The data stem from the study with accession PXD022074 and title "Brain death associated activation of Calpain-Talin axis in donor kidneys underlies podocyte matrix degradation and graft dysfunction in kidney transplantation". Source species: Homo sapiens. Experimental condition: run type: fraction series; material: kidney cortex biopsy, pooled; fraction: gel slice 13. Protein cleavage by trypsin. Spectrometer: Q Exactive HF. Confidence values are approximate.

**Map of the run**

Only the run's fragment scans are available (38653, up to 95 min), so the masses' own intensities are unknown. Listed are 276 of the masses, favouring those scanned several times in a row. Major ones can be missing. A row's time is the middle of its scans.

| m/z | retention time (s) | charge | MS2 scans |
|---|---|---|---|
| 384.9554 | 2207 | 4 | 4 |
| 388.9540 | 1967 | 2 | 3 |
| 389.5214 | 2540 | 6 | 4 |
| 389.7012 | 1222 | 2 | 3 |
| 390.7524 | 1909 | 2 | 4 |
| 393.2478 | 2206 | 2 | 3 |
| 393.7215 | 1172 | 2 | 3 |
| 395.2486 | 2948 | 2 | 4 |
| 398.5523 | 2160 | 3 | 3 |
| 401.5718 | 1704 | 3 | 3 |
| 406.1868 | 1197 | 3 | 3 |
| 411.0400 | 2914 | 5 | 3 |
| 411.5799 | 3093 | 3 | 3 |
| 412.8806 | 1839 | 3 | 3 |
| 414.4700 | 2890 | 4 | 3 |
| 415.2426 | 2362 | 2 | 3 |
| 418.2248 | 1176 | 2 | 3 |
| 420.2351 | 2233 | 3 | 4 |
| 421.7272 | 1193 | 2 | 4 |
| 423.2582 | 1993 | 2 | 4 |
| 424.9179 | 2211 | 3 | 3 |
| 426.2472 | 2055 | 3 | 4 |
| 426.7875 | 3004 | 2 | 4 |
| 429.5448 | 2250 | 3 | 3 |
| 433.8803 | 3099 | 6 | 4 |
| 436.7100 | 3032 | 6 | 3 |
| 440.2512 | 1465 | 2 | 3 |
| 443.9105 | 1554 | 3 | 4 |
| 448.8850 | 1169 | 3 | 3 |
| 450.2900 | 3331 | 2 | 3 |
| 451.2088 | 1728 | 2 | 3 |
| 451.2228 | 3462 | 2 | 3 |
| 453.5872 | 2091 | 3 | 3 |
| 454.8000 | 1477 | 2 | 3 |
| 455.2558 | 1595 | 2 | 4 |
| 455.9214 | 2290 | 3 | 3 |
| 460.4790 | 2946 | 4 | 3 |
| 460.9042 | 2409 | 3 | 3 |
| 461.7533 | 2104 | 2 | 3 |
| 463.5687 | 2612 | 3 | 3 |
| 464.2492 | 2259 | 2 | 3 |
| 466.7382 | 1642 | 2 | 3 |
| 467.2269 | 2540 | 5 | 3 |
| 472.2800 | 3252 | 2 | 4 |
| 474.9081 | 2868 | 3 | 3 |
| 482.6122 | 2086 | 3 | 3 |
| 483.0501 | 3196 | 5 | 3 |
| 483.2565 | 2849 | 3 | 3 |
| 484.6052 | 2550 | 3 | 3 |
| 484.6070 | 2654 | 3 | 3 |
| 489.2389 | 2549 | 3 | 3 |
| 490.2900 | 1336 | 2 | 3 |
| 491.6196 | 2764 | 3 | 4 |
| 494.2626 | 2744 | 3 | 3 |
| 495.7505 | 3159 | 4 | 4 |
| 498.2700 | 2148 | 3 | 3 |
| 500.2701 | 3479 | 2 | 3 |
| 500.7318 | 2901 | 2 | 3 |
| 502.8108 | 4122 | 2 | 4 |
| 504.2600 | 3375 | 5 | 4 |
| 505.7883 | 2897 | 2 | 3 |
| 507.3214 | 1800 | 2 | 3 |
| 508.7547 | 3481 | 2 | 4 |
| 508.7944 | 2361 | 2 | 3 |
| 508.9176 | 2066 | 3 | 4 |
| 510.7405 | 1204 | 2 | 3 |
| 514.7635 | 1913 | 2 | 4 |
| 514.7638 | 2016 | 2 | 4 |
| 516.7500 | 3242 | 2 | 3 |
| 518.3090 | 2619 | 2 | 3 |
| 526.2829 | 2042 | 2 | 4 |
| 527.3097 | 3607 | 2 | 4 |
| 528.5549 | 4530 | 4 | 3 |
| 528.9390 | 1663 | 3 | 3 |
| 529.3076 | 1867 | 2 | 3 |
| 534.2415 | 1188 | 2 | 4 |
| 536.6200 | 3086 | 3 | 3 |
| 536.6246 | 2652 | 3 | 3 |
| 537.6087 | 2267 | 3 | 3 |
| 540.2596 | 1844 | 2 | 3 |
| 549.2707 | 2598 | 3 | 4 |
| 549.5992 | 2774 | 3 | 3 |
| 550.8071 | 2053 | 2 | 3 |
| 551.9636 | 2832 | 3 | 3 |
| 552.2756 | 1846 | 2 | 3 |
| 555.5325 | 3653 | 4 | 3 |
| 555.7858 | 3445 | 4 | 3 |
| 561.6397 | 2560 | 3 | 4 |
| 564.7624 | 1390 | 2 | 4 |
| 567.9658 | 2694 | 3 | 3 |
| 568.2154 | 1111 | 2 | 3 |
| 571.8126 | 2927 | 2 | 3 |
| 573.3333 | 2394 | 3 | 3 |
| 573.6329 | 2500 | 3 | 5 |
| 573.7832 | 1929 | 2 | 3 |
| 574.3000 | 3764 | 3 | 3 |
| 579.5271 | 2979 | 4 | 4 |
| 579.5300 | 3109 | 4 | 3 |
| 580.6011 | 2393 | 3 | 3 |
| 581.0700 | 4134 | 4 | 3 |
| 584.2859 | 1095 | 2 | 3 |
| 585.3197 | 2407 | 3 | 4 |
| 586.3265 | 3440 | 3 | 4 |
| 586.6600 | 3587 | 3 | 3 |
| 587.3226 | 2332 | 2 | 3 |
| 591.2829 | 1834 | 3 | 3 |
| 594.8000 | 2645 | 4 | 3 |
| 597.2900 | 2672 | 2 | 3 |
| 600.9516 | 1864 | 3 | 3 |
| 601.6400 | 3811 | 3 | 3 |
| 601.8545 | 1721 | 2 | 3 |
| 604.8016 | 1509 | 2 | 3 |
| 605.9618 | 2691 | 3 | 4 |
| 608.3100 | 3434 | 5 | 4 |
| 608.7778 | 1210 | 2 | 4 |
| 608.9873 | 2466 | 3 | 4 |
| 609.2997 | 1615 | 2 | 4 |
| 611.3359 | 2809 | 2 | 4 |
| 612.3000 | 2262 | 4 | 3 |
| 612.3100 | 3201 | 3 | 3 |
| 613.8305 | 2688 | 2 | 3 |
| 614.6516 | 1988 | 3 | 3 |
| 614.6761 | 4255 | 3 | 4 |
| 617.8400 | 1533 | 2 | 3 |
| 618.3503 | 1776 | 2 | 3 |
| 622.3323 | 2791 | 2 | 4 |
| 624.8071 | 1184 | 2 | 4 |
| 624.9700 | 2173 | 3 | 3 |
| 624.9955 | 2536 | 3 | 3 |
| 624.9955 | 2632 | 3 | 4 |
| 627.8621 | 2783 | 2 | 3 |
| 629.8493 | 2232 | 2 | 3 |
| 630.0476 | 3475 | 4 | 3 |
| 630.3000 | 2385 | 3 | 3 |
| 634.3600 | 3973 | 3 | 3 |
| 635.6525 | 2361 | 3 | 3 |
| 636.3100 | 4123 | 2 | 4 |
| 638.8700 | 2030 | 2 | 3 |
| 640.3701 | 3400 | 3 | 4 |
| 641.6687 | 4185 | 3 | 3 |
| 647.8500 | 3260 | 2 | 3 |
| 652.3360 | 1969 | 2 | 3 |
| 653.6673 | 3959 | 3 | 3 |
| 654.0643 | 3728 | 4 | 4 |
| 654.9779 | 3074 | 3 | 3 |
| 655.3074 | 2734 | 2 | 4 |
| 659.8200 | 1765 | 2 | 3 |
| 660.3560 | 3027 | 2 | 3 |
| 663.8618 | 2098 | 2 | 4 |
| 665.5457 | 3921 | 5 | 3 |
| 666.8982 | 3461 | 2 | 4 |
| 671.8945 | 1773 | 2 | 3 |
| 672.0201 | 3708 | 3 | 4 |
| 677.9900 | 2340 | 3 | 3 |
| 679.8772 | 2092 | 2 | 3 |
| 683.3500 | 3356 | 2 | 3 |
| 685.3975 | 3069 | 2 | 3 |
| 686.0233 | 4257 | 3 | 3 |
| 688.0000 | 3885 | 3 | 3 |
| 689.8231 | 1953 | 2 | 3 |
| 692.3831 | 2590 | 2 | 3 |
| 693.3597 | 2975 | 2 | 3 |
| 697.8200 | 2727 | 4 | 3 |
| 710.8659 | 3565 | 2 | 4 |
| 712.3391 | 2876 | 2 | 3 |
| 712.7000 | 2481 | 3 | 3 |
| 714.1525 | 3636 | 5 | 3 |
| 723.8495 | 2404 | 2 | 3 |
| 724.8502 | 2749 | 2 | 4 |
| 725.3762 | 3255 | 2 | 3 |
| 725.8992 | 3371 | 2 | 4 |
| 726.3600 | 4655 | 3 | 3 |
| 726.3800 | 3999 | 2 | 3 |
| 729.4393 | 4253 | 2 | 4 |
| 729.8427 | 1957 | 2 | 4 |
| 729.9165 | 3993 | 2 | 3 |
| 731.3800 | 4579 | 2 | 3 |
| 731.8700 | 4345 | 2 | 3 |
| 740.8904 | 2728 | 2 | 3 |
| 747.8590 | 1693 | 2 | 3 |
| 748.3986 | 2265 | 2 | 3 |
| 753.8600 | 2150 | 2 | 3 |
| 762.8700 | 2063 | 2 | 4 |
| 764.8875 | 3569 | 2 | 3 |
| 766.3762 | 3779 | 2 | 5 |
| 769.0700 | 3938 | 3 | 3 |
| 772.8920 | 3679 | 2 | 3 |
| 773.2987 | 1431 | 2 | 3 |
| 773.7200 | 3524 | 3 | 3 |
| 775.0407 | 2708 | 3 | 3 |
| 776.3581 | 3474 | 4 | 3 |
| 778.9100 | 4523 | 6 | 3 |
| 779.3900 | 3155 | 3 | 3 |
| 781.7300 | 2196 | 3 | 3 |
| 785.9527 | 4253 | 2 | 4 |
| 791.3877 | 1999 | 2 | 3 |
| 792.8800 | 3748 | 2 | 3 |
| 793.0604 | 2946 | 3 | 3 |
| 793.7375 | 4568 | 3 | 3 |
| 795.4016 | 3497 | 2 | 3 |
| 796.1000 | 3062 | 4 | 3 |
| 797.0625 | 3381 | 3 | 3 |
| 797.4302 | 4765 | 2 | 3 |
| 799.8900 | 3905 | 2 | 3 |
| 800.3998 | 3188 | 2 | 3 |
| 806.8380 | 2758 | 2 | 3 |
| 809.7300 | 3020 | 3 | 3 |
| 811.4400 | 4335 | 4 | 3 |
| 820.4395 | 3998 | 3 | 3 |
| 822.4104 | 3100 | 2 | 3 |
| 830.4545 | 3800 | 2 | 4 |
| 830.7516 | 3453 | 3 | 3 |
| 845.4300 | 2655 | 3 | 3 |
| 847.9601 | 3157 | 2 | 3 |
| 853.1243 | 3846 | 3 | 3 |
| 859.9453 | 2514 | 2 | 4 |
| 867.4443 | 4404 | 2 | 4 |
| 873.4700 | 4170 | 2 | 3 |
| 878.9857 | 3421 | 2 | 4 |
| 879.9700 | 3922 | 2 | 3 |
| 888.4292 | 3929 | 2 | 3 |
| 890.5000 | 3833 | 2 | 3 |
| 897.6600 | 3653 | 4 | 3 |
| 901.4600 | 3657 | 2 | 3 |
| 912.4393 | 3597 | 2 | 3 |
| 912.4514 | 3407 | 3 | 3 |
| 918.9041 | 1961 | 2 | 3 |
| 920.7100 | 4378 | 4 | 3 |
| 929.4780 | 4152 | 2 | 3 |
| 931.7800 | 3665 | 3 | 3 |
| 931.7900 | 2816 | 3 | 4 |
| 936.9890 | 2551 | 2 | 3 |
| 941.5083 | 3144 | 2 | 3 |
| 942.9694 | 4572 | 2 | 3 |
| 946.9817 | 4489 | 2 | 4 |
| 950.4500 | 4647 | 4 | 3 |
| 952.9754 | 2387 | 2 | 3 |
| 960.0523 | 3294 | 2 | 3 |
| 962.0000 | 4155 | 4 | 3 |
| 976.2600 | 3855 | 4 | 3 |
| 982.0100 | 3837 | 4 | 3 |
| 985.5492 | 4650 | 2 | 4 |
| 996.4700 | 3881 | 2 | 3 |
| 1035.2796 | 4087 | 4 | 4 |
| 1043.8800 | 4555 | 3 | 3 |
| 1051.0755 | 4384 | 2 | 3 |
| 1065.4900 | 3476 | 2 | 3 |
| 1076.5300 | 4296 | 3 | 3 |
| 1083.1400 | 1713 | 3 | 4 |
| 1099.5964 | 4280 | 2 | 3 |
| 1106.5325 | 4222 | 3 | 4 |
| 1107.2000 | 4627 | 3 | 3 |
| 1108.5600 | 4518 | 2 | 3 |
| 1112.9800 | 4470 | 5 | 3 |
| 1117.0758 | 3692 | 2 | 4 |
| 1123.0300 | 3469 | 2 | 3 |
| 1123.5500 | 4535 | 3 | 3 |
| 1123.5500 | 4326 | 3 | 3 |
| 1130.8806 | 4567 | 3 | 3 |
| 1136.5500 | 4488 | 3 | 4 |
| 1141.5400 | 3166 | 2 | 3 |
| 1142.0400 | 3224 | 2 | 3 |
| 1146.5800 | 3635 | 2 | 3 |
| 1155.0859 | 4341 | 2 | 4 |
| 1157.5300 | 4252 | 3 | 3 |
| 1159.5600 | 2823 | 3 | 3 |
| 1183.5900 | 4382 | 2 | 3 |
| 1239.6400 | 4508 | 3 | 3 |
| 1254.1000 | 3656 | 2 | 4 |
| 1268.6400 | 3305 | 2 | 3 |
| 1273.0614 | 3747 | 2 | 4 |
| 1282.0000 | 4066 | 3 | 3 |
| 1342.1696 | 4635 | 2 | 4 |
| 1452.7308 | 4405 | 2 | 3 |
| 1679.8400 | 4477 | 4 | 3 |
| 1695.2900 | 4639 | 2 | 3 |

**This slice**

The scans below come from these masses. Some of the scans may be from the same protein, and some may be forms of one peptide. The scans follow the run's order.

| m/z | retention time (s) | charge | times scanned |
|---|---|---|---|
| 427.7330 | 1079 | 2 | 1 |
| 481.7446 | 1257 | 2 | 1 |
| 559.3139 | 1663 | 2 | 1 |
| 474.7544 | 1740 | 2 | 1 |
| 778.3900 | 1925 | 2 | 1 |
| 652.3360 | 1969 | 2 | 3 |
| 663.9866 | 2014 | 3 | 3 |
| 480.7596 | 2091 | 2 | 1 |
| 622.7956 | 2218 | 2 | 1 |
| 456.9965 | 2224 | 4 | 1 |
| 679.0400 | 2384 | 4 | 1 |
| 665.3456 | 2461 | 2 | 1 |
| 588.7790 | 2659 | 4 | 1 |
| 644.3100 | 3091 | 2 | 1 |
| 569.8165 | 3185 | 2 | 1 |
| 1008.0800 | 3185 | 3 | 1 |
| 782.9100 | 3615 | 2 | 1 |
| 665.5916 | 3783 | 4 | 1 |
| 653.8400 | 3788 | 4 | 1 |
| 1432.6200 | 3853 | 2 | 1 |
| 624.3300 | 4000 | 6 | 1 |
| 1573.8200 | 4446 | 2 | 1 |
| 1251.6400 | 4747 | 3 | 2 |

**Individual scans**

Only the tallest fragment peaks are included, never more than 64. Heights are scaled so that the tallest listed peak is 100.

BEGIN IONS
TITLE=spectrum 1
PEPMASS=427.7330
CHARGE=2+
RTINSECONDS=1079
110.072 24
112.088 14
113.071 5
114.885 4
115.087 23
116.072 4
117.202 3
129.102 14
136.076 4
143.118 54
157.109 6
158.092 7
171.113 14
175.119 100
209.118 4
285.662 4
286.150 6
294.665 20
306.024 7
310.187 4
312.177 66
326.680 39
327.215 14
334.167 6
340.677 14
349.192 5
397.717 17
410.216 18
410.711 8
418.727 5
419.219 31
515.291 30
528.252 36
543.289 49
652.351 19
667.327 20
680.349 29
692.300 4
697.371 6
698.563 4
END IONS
Identified fragments:
* 175.119 = y1
* 312.177 = y2
* 528.252 = y4
* 171.113 = b2
* 327.215 = b3
* 543.289 = b5
* 680.349 = b6
* 340.677 = b6^2+
* 157.109 = y1-18
* 158.092 = y1-17
* 667.327 = y5-17
* 334.167 = y5-17^2+
* 310.187 = b3-17
* 143.118 = a2
* 515.291 = a5
* 652.351 = a6
* 418.727 = p-18^2+
* 419.219 = p-17^2+
* 110.072 = immonium H
* 112.088 = immonium R-17
Candidates, best first:
1. GLRSEHR, probability 90%

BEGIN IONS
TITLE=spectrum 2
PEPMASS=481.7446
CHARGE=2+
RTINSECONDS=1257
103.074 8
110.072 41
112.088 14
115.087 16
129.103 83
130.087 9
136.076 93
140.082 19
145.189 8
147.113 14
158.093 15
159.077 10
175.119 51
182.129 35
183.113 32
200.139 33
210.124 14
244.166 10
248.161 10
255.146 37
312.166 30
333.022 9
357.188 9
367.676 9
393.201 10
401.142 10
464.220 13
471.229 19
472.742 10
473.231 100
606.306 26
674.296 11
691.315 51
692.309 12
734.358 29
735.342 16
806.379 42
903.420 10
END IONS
Identified fragments:
* 175.119 = y1
* 735.342 = y6
* 806.379 = y7
* 357.188 = b3
* 471.229 = b4
* 691.315 = b6
* 158.093 = y1-17
* 255.146 = y2-17
* 312.166 = y3-17
* 674.296 = b6-17
* 472.742 = p-18^2+
* 473.231 = p-17^2+
* 112.088 = immonium R-17
* 136.076 = immonium Y
Candidates, best first:
1. RAENYGPR, probability 99%

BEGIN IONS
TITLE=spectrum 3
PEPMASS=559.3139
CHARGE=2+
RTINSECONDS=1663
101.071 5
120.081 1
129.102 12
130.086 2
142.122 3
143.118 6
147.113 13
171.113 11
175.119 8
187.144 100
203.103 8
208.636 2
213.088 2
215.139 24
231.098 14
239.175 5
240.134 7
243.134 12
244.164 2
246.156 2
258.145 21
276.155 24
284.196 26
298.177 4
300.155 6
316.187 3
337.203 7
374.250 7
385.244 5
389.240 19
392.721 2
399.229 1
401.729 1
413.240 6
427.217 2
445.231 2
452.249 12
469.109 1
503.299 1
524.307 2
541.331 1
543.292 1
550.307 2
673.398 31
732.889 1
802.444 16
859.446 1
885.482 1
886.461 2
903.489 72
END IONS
Identified fragments:
* 175.119 = y1
* 246.156 = y2
* 374.250 = y3
* 503.299 = y4
* 673.398 = y6
* 337.203 = y6^2+
* 802.444 = y7
* 401.729 = y7^2+
* 903.489 = y8
* 452.249 = y8^2+
* 215.139 = b2
* 316.187 = b3
* 445.231 = b4
* 543.292 = y5-17
* 392.721 = y7-18^2+
* 885.482 = y8-18
* 886.461 = y8-17
* 298.177 = b3-18
* 427.217 = b4-18
* 187.144 = a2
* 550.307 = p-18^2+
* 143.118 = internal LG-28
* 171.113 = internal LG
* 203.103 = internal TE-28
* 213.088 = internal TE-18
* 231.098 = internal TE
* 240.134 = internal EK-18
* 243.134 = internal EL
* 258.145 = internal EK
* 300.155 = internal ELG
Candidates, best first:
1. TITELGEKAR, probability 99%

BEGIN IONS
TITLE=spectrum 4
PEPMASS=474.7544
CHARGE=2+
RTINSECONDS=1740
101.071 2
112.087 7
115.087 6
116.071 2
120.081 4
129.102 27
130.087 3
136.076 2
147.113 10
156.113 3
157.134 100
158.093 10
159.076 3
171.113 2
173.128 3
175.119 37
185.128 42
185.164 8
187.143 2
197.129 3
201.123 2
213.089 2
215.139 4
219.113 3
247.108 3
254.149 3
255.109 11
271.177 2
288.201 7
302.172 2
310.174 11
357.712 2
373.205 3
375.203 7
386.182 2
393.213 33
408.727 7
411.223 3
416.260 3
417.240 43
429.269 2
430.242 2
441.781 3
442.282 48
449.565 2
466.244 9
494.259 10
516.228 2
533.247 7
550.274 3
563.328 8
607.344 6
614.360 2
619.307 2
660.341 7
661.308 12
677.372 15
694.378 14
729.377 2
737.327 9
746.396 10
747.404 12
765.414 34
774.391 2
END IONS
Identified fragments:
* 175.119 = y1
* 288.201 = y2
* 416.260 = y3
* 563.328 = y4
* 677.372 = y5
* 417.240 = y6^2+
* 386.182 = b3
* 533.247 = b4
* 661.308 = b5
* 774.391 = b6
* 158.093 = y1-17
* 271.177 = y2-17
* 660.341 = y5-17
* 408.727 = y6-17^2+
* 255.109 = b2-17
* 516.228 = b4-17
* 746.396 = a6
* 466.244 = p-17^2+
* 101.071 = immonium Q
* 112.087 = immonium R-17
* 120.081 = immonium F
Candidates, best first:
1. DRNFQLR, probability 99%

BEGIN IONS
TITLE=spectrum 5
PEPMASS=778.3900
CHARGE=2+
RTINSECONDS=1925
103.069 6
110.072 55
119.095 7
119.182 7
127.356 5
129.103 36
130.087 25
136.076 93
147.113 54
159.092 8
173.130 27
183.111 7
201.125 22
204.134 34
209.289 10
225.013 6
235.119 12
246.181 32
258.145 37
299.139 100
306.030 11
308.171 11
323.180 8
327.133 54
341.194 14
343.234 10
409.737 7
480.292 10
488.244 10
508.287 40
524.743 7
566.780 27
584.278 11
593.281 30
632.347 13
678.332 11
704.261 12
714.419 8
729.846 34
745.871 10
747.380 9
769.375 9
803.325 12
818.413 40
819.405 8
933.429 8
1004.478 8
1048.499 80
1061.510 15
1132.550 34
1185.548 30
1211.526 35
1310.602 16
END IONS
Identified fragments:
* 147.113 = y1
* 246.181 = y2
* 1048.499 = y9
* 524.743 = y9^2+
* 1185.548 = y10
* 593.281 = y10^2+
* 678.332 = y12^2+
* 201.125 = b2
* 258.145 = b3
* 508.287 = b5
* 1211.526 = b11
* 1310.602 = b12
* 129.103 = y1-18
* 130.087 = y1-17
* 933.429 = y8-18
* 584.278 = y10-18^2+
* 183.111 = b2-18
* 173.130 = a2
* 480.292 = a5
* 769.375 = p-18^2+
* 235.119 = internal HP
* 308.171 = internal GIH
* 110.072 = immonium H
Candidates, best first:
1. TVGIHPTC[+57.0215]SEEVVK, probability 99%

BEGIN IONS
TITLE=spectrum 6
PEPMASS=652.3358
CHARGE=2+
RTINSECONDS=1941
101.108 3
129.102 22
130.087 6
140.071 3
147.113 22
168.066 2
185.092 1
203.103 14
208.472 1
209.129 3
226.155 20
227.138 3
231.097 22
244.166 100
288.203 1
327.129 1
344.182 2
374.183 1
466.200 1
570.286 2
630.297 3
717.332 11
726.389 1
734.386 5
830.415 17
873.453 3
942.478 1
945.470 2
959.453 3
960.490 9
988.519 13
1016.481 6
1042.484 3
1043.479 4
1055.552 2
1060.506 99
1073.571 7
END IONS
Identified fragments:
* 147.113 = y1
* 244.166 = y2
* 570.286 = y5
* 726.389 = y6
* 873.453 = y7
* 960.490 = y8
* 1073.571 = y9
* 231.097 = b2
* 344.182 = b3
* 734.386 = b6
* 945.470 = b8
* 1060.506 = b9
* 129.102 = y1-18
* 130.087 = y1-17
* 226.155 = y2-18
* 227.138 = y2-17
* 942.478 = y8-18
* 1043.479 = b9-17
* 203.103 = a2
* 327.129 = internal PND
* 101.108 = immonium K
Candidates, best first:
1. TEISFRPNDPK, probability 99%

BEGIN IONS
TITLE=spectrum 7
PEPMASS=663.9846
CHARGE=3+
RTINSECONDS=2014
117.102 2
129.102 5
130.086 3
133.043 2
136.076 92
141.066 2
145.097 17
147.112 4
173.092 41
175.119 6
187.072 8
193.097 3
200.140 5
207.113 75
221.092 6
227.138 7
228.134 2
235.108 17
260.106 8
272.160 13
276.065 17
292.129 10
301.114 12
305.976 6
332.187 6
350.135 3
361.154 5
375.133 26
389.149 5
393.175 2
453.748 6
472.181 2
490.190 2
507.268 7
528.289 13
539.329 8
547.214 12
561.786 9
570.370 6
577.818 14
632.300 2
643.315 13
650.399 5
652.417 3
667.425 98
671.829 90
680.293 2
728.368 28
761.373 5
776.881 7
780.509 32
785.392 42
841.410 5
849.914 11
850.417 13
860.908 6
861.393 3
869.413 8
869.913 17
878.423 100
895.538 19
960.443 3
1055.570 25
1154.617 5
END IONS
Identified fragments:
* 175.119 = y1
* 507.268 = y4
* 332.187 = y5^2+
* 453.748 = y7^2+
* 561.786 = y9^2+
* 643.315 = y10^2+
* 671.829 = y11^2+
* 728.368 = y12^2+
* 785.392 = y13^2+
* 849.914 = y14^2+
* 878.423 = y15^2+
* 235.108 = b2
* 292.129 = b3
* 761.373 = y6-17
* 776.881 = y13-17^2+
* 869.413 = y15-18^2+
* 869.913 = y15-17^2+
* 207.113 = a2
* 187.072 = internal GE
* 193.097 = internal YG-28
* 200.140 = internal NI-28
* 221.092 = internal YG
* 228.134 = internal NI
* 301.114 = internal GEN
* 350.135 = internal YGE
* 136.076 = immonium Y
* 850.417 = y14^2+ M+1
Candidates, best first:
1. AYGENIGYSEKDRFQGR, probability 99%
Probably co-isolated: TAVC[+57.0215]DIPPRGLK [z=2] - y1 147.112, b2 173.092, b3 272.160, b5 547.214, y5 570.370, y6 667.425, y7 780.509, y8 895.538, y9 1055.570

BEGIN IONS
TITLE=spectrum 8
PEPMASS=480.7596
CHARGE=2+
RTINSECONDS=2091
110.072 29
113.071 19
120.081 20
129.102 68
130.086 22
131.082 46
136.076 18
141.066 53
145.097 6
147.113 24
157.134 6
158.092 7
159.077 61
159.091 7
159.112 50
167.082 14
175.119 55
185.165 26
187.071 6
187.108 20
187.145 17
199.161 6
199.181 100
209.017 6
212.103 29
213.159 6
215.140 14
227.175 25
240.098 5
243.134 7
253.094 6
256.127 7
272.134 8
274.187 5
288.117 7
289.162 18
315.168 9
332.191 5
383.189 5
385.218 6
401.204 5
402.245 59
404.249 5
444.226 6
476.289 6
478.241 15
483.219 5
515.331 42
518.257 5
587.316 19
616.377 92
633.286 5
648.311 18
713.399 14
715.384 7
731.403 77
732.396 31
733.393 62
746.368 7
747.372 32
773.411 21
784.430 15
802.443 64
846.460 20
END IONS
Identified fragments:
* 175.119 = y1
* 289.162 = y2
* 402.245 = y3
* 515.331 = y4
* 616.377 = y5
* 731.403 = y6
* 802.443 = y7
* 159.077 = b2
* 158.092 = y1-17
* 272.134 = y2-17
* 385.218 = y3-17
* 713.399 = y6-18
* 784.430 = y7-18
* 141.066 = b2-18
* 212.103 = b3-18
* 131.082 = a2
* 187.071 = internal AD
* 187.145 = internal TL-28
* 199.181 = internal LL-28
* 215.140 = internal TL
* 227.175 = internal LL
* 288.117 = internal TAD
* 401.204 = internal ADTL
Candidates, best first:
1. GTADTLLNR, probability 99%

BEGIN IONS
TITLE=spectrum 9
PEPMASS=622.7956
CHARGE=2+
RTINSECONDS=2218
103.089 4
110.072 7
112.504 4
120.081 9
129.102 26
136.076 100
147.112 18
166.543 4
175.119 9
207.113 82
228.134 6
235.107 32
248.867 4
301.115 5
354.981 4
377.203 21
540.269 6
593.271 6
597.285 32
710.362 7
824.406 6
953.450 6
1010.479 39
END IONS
Identified fragments:
* 147.112 = y1
* 377.203 = y3
* 540.269 = y4
* 597.285 = y5
* 710.362 = y6
* 824.406 = y7
* 953.450 = y8
* 1010.479 = y9
* 235.107 = b2
* 129.102 = y1-18
* 207.113 = a2
* 228.134 = internal NI
* 301.115 = internal GEN
* 136.076 = immonium Y
Candidates, best first:
1. AYGENIGYSE[+14.0157]K, probability 90%

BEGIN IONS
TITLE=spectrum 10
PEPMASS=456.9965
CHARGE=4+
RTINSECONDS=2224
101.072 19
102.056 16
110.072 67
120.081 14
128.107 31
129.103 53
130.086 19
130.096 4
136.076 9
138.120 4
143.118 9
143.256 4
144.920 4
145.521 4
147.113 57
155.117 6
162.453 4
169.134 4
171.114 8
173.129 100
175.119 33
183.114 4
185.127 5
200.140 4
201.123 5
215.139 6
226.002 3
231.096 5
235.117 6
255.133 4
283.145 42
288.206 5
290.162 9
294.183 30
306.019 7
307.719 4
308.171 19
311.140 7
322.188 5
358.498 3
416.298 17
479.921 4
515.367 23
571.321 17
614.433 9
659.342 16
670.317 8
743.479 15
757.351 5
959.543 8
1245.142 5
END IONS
Against scan 5, this peptide measures about 269.19 Da heavier. Recurring here: that scan's b2. Shifted by that mass, divided by the ion's charge: scan 5's y1 to 416.298 (y3 here), y2 to 515.367 (y4 here), y9^2+ to 659.342 (y11^2+ here).
Identified fragments:
* 175.119 = y1
* 288.206 = y2
* 416.298 = y3
* 515.367 = y4
* 614.433 = y5
* 307.719 = y5^2+
* 743.479 = y6
* 959.543 = y8
* 659.342 = y11^2+
* 201.123 = b2
* 200.140 = y3-17^2+
* 183.114 = b2-18
* 173.129 = a2
* 143.118 = internal GI-28
* 171.114 = internal GI
* 235.117 = internal HP
* 308.171 = internal GIH
* 102.056 = immonium E
* 110.072 = immonium H
Candidates, best first:
1. TVGIHPTC[+57.0215]SEEVVKLR, probability 99%

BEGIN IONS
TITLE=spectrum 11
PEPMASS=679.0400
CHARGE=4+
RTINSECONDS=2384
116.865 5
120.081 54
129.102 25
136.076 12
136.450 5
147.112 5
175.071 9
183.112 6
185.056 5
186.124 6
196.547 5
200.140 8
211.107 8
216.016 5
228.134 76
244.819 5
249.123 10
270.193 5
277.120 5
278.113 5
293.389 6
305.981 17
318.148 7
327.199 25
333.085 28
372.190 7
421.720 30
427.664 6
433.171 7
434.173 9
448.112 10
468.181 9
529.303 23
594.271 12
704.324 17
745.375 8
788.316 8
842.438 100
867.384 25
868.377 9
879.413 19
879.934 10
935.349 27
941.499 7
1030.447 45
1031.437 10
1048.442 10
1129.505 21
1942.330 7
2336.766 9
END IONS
Identified fragments:
* 529.303 = y4
* 745.375 = y6
* 842.438 = y7
* 421.720 = y7^2+
* 941.499 = y8
* 788.316 = b7
* 935.349 = b8
* 468.181 = b8^2+
* 1048.442 = b9
* 185.056 = b2-18
* 175.071 = a2
* 333.085 = internal DC[+57.0215]G
* 448.112 = internal DC[+57.0215]GD
* 120.081 = immonium F
Candidates, best first:
1. DSAQRDDM[+15.9949]IFEDC[+57.0215]GDVPSEPKER as its M+1 isotope, probability 90%

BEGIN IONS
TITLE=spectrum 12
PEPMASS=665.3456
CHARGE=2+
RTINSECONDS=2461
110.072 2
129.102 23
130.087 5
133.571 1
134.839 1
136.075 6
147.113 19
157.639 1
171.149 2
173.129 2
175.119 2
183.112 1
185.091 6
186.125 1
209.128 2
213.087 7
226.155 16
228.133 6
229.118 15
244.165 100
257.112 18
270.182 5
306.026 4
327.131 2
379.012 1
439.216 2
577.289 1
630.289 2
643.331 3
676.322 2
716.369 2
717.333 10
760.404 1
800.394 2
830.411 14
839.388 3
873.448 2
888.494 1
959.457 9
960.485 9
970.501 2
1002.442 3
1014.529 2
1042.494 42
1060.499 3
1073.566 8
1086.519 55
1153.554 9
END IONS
Against scan 6, this peptide measures about 26.02 Da heavier. Recurring here: scan 6's y1, y2, y7, y8 and y9. Shifted by that mass: that scan's b2 to 257.112, b6 to 760.404, b9 to 1086.519.
Identified fragments:
* 147.113 = y1
* 244.165 = y2
* 873.448 = y7
* 960.485 = y8
* 1073.566 = y9
* 257.112 = b2
* 760.404 = b6
* 1086.519 = b9
* 129.102 = y1-18
* 130.087 = y1-17
* 226.155 = y2-18
* 439.216 = b4-18
* 229.118 = a2
* 185.091 = internal DP-28
* 213.087 = internal DP
* 327.131 = internal PND
Candidates, best first:
1. [+26.0157]-TEISFRPNDPK, probability 85%

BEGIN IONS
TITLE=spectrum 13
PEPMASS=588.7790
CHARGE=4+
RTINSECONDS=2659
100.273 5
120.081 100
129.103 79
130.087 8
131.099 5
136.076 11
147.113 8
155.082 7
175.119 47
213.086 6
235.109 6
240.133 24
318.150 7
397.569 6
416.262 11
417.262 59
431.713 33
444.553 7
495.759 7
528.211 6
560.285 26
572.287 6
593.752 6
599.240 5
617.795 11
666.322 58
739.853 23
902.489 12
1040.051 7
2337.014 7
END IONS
Identified fragments:
* 175.119 = y1
* 431.713 = y7^2+
* 495.759 = y8^2+
* 560.285 = y9^2+
* 617.795 = y10^2+
* 666.322 = y11^2+
* 444.553 = y11^3+
* 739.853 = y12^2+
* 528.211 = b5-18
* 599.240 = b6-18
* 155.082 = a2
* 213.086 = internal PD
* 120.081 = immonium F
Candidates, best first:
1. [-17.0265]-QADFTAEKFPDEKPGDRFDR, probability 90%

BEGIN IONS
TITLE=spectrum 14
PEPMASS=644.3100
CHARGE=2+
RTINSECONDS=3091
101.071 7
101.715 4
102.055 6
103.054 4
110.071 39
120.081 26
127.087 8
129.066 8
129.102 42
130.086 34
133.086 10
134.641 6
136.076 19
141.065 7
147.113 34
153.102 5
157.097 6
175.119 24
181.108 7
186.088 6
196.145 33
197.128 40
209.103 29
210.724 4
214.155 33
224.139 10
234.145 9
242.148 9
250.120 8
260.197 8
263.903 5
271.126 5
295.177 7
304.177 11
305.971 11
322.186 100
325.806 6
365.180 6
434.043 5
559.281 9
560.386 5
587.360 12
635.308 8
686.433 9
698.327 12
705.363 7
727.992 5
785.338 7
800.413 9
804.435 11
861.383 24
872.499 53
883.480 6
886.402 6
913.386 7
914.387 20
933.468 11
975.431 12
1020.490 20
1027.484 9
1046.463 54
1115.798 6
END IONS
Identified fragments:
* 175.119 = y1
* 322.186 = y2
* 698.327 = y5
* 861.383 = y6
* 975.431 = y7
* 1046.463 = y8
* 242.148 = b2
* 304.177 = y2-18
* 224.139 = b2-18
* 295.177 = b3-18
* 101.071 = a1
* 214.155 = a2
* 635.308 = p-18^2+
* 120.081 = immonium F
* 136.076 = immonium Y
Candidates, best first:
1. QLANYNFDFR, probability 99%

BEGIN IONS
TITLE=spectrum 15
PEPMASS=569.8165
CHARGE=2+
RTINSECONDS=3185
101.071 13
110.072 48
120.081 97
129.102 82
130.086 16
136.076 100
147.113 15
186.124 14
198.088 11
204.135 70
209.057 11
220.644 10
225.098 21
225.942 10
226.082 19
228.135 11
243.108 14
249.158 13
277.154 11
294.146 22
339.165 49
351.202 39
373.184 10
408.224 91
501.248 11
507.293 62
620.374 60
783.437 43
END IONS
Identified fragments:
* 147.113 = y1
* 204.135 = y2
* 351.202 = y3
* 408.224 = y4
* 507.293 = y5
* 620.374 = y6
* 783.437 = y7
* 243.108 = b2
* 129.102 = y1-18
* 130.086 = y1-17
* 186.124 = y2-18
* 225.098 = b2-18
* 226.082 = b2-17
* 339.165 = b3-17
* 501.248 = b4-18
* 101.071 = a1
* 228.135 = internal NL
* 249.158 = internal LY-28
* 277.154 = internal LY
* 120.081 = immonium F
* 136.076 = immonium Y
Candidates, best first:
1. QNLYLVGFGK, probability 99%

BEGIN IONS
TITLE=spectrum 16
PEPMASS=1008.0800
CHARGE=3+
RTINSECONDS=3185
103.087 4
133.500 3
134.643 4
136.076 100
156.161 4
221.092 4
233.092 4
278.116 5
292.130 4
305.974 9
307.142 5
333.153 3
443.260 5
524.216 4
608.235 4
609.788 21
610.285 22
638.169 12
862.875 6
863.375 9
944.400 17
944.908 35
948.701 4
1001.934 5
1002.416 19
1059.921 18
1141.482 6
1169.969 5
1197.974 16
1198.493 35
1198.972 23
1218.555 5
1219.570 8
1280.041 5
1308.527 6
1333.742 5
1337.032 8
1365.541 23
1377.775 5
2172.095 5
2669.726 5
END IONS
Identified fragments: none made
Candidates, best first: no confident match

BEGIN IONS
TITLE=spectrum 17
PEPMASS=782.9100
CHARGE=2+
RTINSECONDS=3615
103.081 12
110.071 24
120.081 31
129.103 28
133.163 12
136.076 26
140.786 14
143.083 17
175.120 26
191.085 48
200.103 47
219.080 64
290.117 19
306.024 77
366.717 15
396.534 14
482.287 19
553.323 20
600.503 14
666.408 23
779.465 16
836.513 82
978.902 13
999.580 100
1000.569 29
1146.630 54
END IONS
Identified fragments:
* 175.120 = y1
* 482.287 = y4
* 553.323 = y5
* 666.408 = y6
* 836.513 = y8
* 999.580 = y9
* 1146.630 = y10
* 219.080 = b2
* 290.117 = b3
* 191.085 = a2
* 200.103 = internal AQ
* 110.071 = immonium H
* 120.081 = immonium F
* 136.076 = immonium Y
Candidates, best first:
1. SMAQFYGLLAHVAR as its M+1 isotope, probability 99%

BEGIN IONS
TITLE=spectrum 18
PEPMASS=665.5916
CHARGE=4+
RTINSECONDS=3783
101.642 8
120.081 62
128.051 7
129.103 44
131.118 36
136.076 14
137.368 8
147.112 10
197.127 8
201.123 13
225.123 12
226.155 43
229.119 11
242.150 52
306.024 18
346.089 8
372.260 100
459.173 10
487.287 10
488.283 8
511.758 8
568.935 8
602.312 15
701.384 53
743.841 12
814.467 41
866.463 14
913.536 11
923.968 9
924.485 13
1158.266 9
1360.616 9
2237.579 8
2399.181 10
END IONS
Identified fragments:
* 147.112 = y1
* 372.260 = y3
* 487.287 = y4
* 602.312 = y5
* 701.384 = y6
* 814.467 = y7
* 913.536 = y8
* 866.463 = y15^2+
* 923.968 = y16^2+
* 242.150 = b2
* 743.841 = b13^2+
* 129.103 = y1-18
* 225.123 = b2-17
* 201.123 = internal LD-28
* 226.155 = internal PK
* 229.119 = internal LD
* 346.089 = internal DDD
* 459.173 = internal LDDD
* 120.081 = immonium F
Candidates, best first:
1. LQLDDDIDGETRDLFVIVDDPKK, probability 99%

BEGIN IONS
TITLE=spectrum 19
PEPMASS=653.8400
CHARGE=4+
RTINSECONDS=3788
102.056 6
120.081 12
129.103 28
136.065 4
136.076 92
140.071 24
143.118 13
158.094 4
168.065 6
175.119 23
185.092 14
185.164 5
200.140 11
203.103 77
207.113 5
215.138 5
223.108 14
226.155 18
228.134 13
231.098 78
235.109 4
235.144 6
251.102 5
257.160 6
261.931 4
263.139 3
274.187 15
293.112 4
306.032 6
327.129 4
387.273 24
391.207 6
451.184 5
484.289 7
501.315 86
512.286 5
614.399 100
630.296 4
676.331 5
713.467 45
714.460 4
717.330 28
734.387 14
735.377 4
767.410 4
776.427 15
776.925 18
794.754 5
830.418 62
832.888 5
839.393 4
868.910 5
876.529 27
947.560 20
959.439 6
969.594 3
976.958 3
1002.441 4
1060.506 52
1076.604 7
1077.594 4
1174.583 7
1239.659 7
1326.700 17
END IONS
Identified fragments:
* 175.119 = y1
* 274.187 = y2
* 387.273 = y3
* 501.315 = y4
* 614.399 = y5
* 713.467 = y6
* 876.529 = y7
* 947.560 = y8
* 1076.604 = y9
* 1239.659 = y10
* 1326.700 = y11
* 776.427 = y13^2+
* 231.098 = b2
* 734.387 = b6
* 1060.506 = b9
* 832.888 = b14^2+
* 158.094 = y1-17
* 257.160 = y2-17
* 484.289 = y4-17
* 203.103 = a2
* 200.140 = internal LN-28
* 207.113 = internal SF-28
* 223.108 = internal SY-28
* 226.155 = internal PK
* 228.134 = internal LN
* 235.109 = internal SF
* 235.144 = internal YV-28
* 251.102 = internal SY
* 263.139 = internal YV
* 293.112 = internal YE
* 327.129 = internal PND
* 391.207 = internal SFR
* 451.184 = internal SYEA
* 676.331 = internal PKSYEA
* 102.056 = immonium E
* 120.081 = immonium F
* 136.076 = immonium Y
* 776.925 = y13^2+ M+1
Candidates, best first:
1. TEISFRPNDPKSYEAYVLNIVR as its M+1 isotope, probability 50%
2. TEISFRPN[+0.9840]DPKSYEAYVLNIVR, probability 30%

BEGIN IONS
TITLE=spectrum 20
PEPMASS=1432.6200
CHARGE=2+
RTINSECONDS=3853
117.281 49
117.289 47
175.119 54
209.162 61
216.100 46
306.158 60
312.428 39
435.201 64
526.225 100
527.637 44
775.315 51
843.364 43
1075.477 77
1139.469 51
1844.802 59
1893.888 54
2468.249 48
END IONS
Identified fragments:
* 175.119 = y1
* 306.158 = y2
* 435.201 = y3
* 1139.469 = y9
* 1844.802 = y15
* 775.315 = b7
* 1075.477 = y9-64
* 1893.888 = y16-64
* 526.225 = b5-18
Candidates, best first:
1. EAQNTC[+57.0215]AMLTTFNEIDM[+15.9949]SNIQEMR as its M+1 isotope, probability 85%

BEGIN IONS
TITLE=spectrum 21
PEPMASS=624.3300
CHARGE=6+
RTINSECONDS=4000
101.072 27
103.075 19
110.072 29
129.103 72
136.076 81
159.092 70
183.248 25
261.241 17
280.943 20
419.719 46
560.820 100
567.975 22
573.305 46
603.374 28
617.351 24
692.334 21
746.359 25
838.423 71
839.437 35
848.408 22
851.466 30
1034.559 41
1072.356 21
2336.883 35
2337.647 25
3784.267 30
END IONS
Identified fragments:
* 838.423 = y6
* 419.719 = y6^2+
* 1034.559 = y8
* 560.820 = b11^2+
* 617.351 = b12^2+
* 129.103 = y1-18
* 573.305 = y9-17^2+
* 101.072 = immonium Q
* 110.072 = immonium H
* 136.076 = immonium Y
* 159.092 = immonium W
Candidates, best first:
1. KLMHQAALLGGLIQDAPNYGWEVAQPVPHDWRK as its M+2 isotope, probability 50%
2. KLMHQAALLGGLIQDAPN[+0.9840]YGWEVAQPVPHDWRK as its M+1 isotope, probability 5%
Deamidation and a 13C precursor both add about 1 Da.

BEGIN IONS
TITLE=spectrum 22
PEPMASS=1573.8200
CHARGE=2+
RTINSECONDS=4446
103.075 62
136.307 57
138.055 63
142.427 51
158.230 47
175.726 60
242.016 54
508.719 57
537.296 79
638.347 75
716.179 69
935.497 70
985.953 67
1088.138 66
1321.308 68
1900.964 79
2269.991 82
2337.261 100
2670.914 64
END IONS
Identified fragments:
* 537.296 = y5
* 638.347 = y6
* 935.497 = y9
* 1900.964 = y18
Candidates, best first:
1. GSAVYAIFLHWPENGVLNLESPITTSTTK as its M+1 isotope, probability 35%

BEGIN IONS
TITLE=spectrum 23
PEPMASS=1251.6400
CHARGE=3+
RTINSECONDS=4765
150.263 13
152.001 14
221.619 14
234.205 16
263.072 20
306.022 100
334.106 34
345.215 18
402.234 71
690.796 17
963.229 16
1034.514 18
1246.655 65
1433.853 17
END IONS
Identified fragments:
* 345.215 = y3
* 402.234 = y4
* 1246.655 = y12
* 263.072 = b2
* 334.106 = b3
Candidates, best first:
1. DM[+15.9949]ALSDVTEESEIISELVQTVSLGGNYLLNIGPTK as its M+1 isotope, probability 50%
2. DM[+15.9949]ALSDVTEESEIISELVQTVSLGGN[+0.9840]YLLNIGPTK, probability 5%
Deamidation and a 13C precursor both add about 1 Da.

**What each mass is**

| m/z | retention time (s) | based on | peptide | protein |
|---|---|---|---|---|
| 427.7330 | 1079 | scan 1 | GLRSEHR | DLST |
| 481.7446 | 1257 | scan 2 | RAENYGPR | HABP4 |
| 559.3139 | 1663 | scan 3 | TITELGEKAR | DLST |
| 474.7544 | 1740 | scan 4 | DRNFQLR | GLYCTK |
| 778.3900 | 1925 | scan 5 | TVGIHPTC[+57.0215]SEEVVK | TXNRD2 |
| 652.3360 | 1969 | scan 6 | TEISFRPNDPK | ATP1B1 |
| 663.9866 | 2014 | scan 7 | AYGENIGYSEKDRFQGR | ATP1B1 |
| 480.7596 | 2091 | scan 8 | GTADTLLNR | ABHD16A |
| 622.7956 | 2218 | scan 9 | AYGENIGYSE[+14.0157]K | ATP1B1 |
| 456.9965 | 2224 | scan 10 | TVGIHPTC[+57.0215]SEEVVKLR | TXNRD2 |
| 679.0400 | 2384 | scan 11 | DSAQRDDM[+15.9949]IFEDC[+57.0215]GDVPSEPKER as its M+1 isotope | ATP1B1 |
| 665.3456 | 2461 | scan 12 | [+26.0157]-TEISFRPNDPK | ATP1B1 |
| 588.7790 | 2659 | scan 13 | [-17.0265]-QADFTAEKFPDEKPGDRFDR | HABP4 |
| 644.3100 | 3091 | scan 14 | QLANYNFDFR | ABHD16A |
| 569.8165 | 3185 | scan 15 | QNLYLVGFGK | GLYCTK |
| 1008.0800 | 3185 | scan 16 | unknown | - |
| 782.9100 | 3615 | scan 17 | SMAQFYGLLAHVAR as its M+1 isotope | GLYCTK |
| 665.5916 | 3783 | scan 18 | LQLDDDIDGETRDLFVIVDDPKK | SNX30 |
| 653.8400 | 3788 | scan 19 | TEISFRPNDPKSYEAYVLNIVR as its M+1 isotope (only a guess) | ATP1B1, if the peptide is right |
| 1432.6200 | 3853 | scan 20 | EAQNTC[+57.0215]AMLTTFNEIDM[+15.9949]SNIQEMR as its M+1 isotope | DLST |
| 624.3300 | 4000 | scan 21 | KLMHQAALLGGLIQDAPNYGWEVAQPVPHDWRK as its M+2 isotope (uncertain) | TXNRD2, if the peptide is right |
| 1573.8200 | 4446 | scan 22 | GSAVYAIFLHWPENGVLNLESPITTSTTK as its M+1 isotope (only a guess) | FUCA1, if the peptide is right |
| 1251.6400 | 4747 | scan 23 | DM[+15.9949]ALSDVTEESEIISELVQTVSLGGNYLLNIGPTK as its M+1 isotope (only a guess) | FUCA1, if the peptide is right |

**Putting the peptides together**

- Scans 1, 3 and 20: 3 peptides of Dihydrolipoyllysine-residue succinyltransferase component of 2-oxoglutarate dehydrogenase complex, mitochondrial (DLST, P36957). These scans cover residues 218-224, 240-263 and 346-355 of its 453 residues.
- Scans 2 and 13: 2 peptides of Intracellular hyaluronan-binding protein 4 (HABP4, Q5JVS0). These scans cover residues 159-178 and 384-391 of its 413 residues.
- Scans 4, 15 and 17: 3 peptides of Glycerate kinase (GLYCTK, Q8IVS8). These scans cover residues 72-88 and 343-356 of its 523 residues.
- Scans 5 and 10: 2 peptides of Thioredoxin reductase 2, mitochondrial (TXNRD2, Q9NNW7). These scans cover residues 493-508 of its 524 residues. Scan 21 may belong here too.
- Scans 6, 7, 9, 11 and 12: 4 peptides of Sodium/potassium-transporting ATPase subunit beta-1 (ATP1B1, P05026). These scans cover residues 86-96, 114-136 and 278-294 of its 303 residues. Scan 19 may belong here too.
- Scans 8 and 14: 2 peptides of Phosphatidylserine lipase ABHD16A (ABHD16A, O95870). These scans cover residues 145-154 and 191-199 of its 558 residues.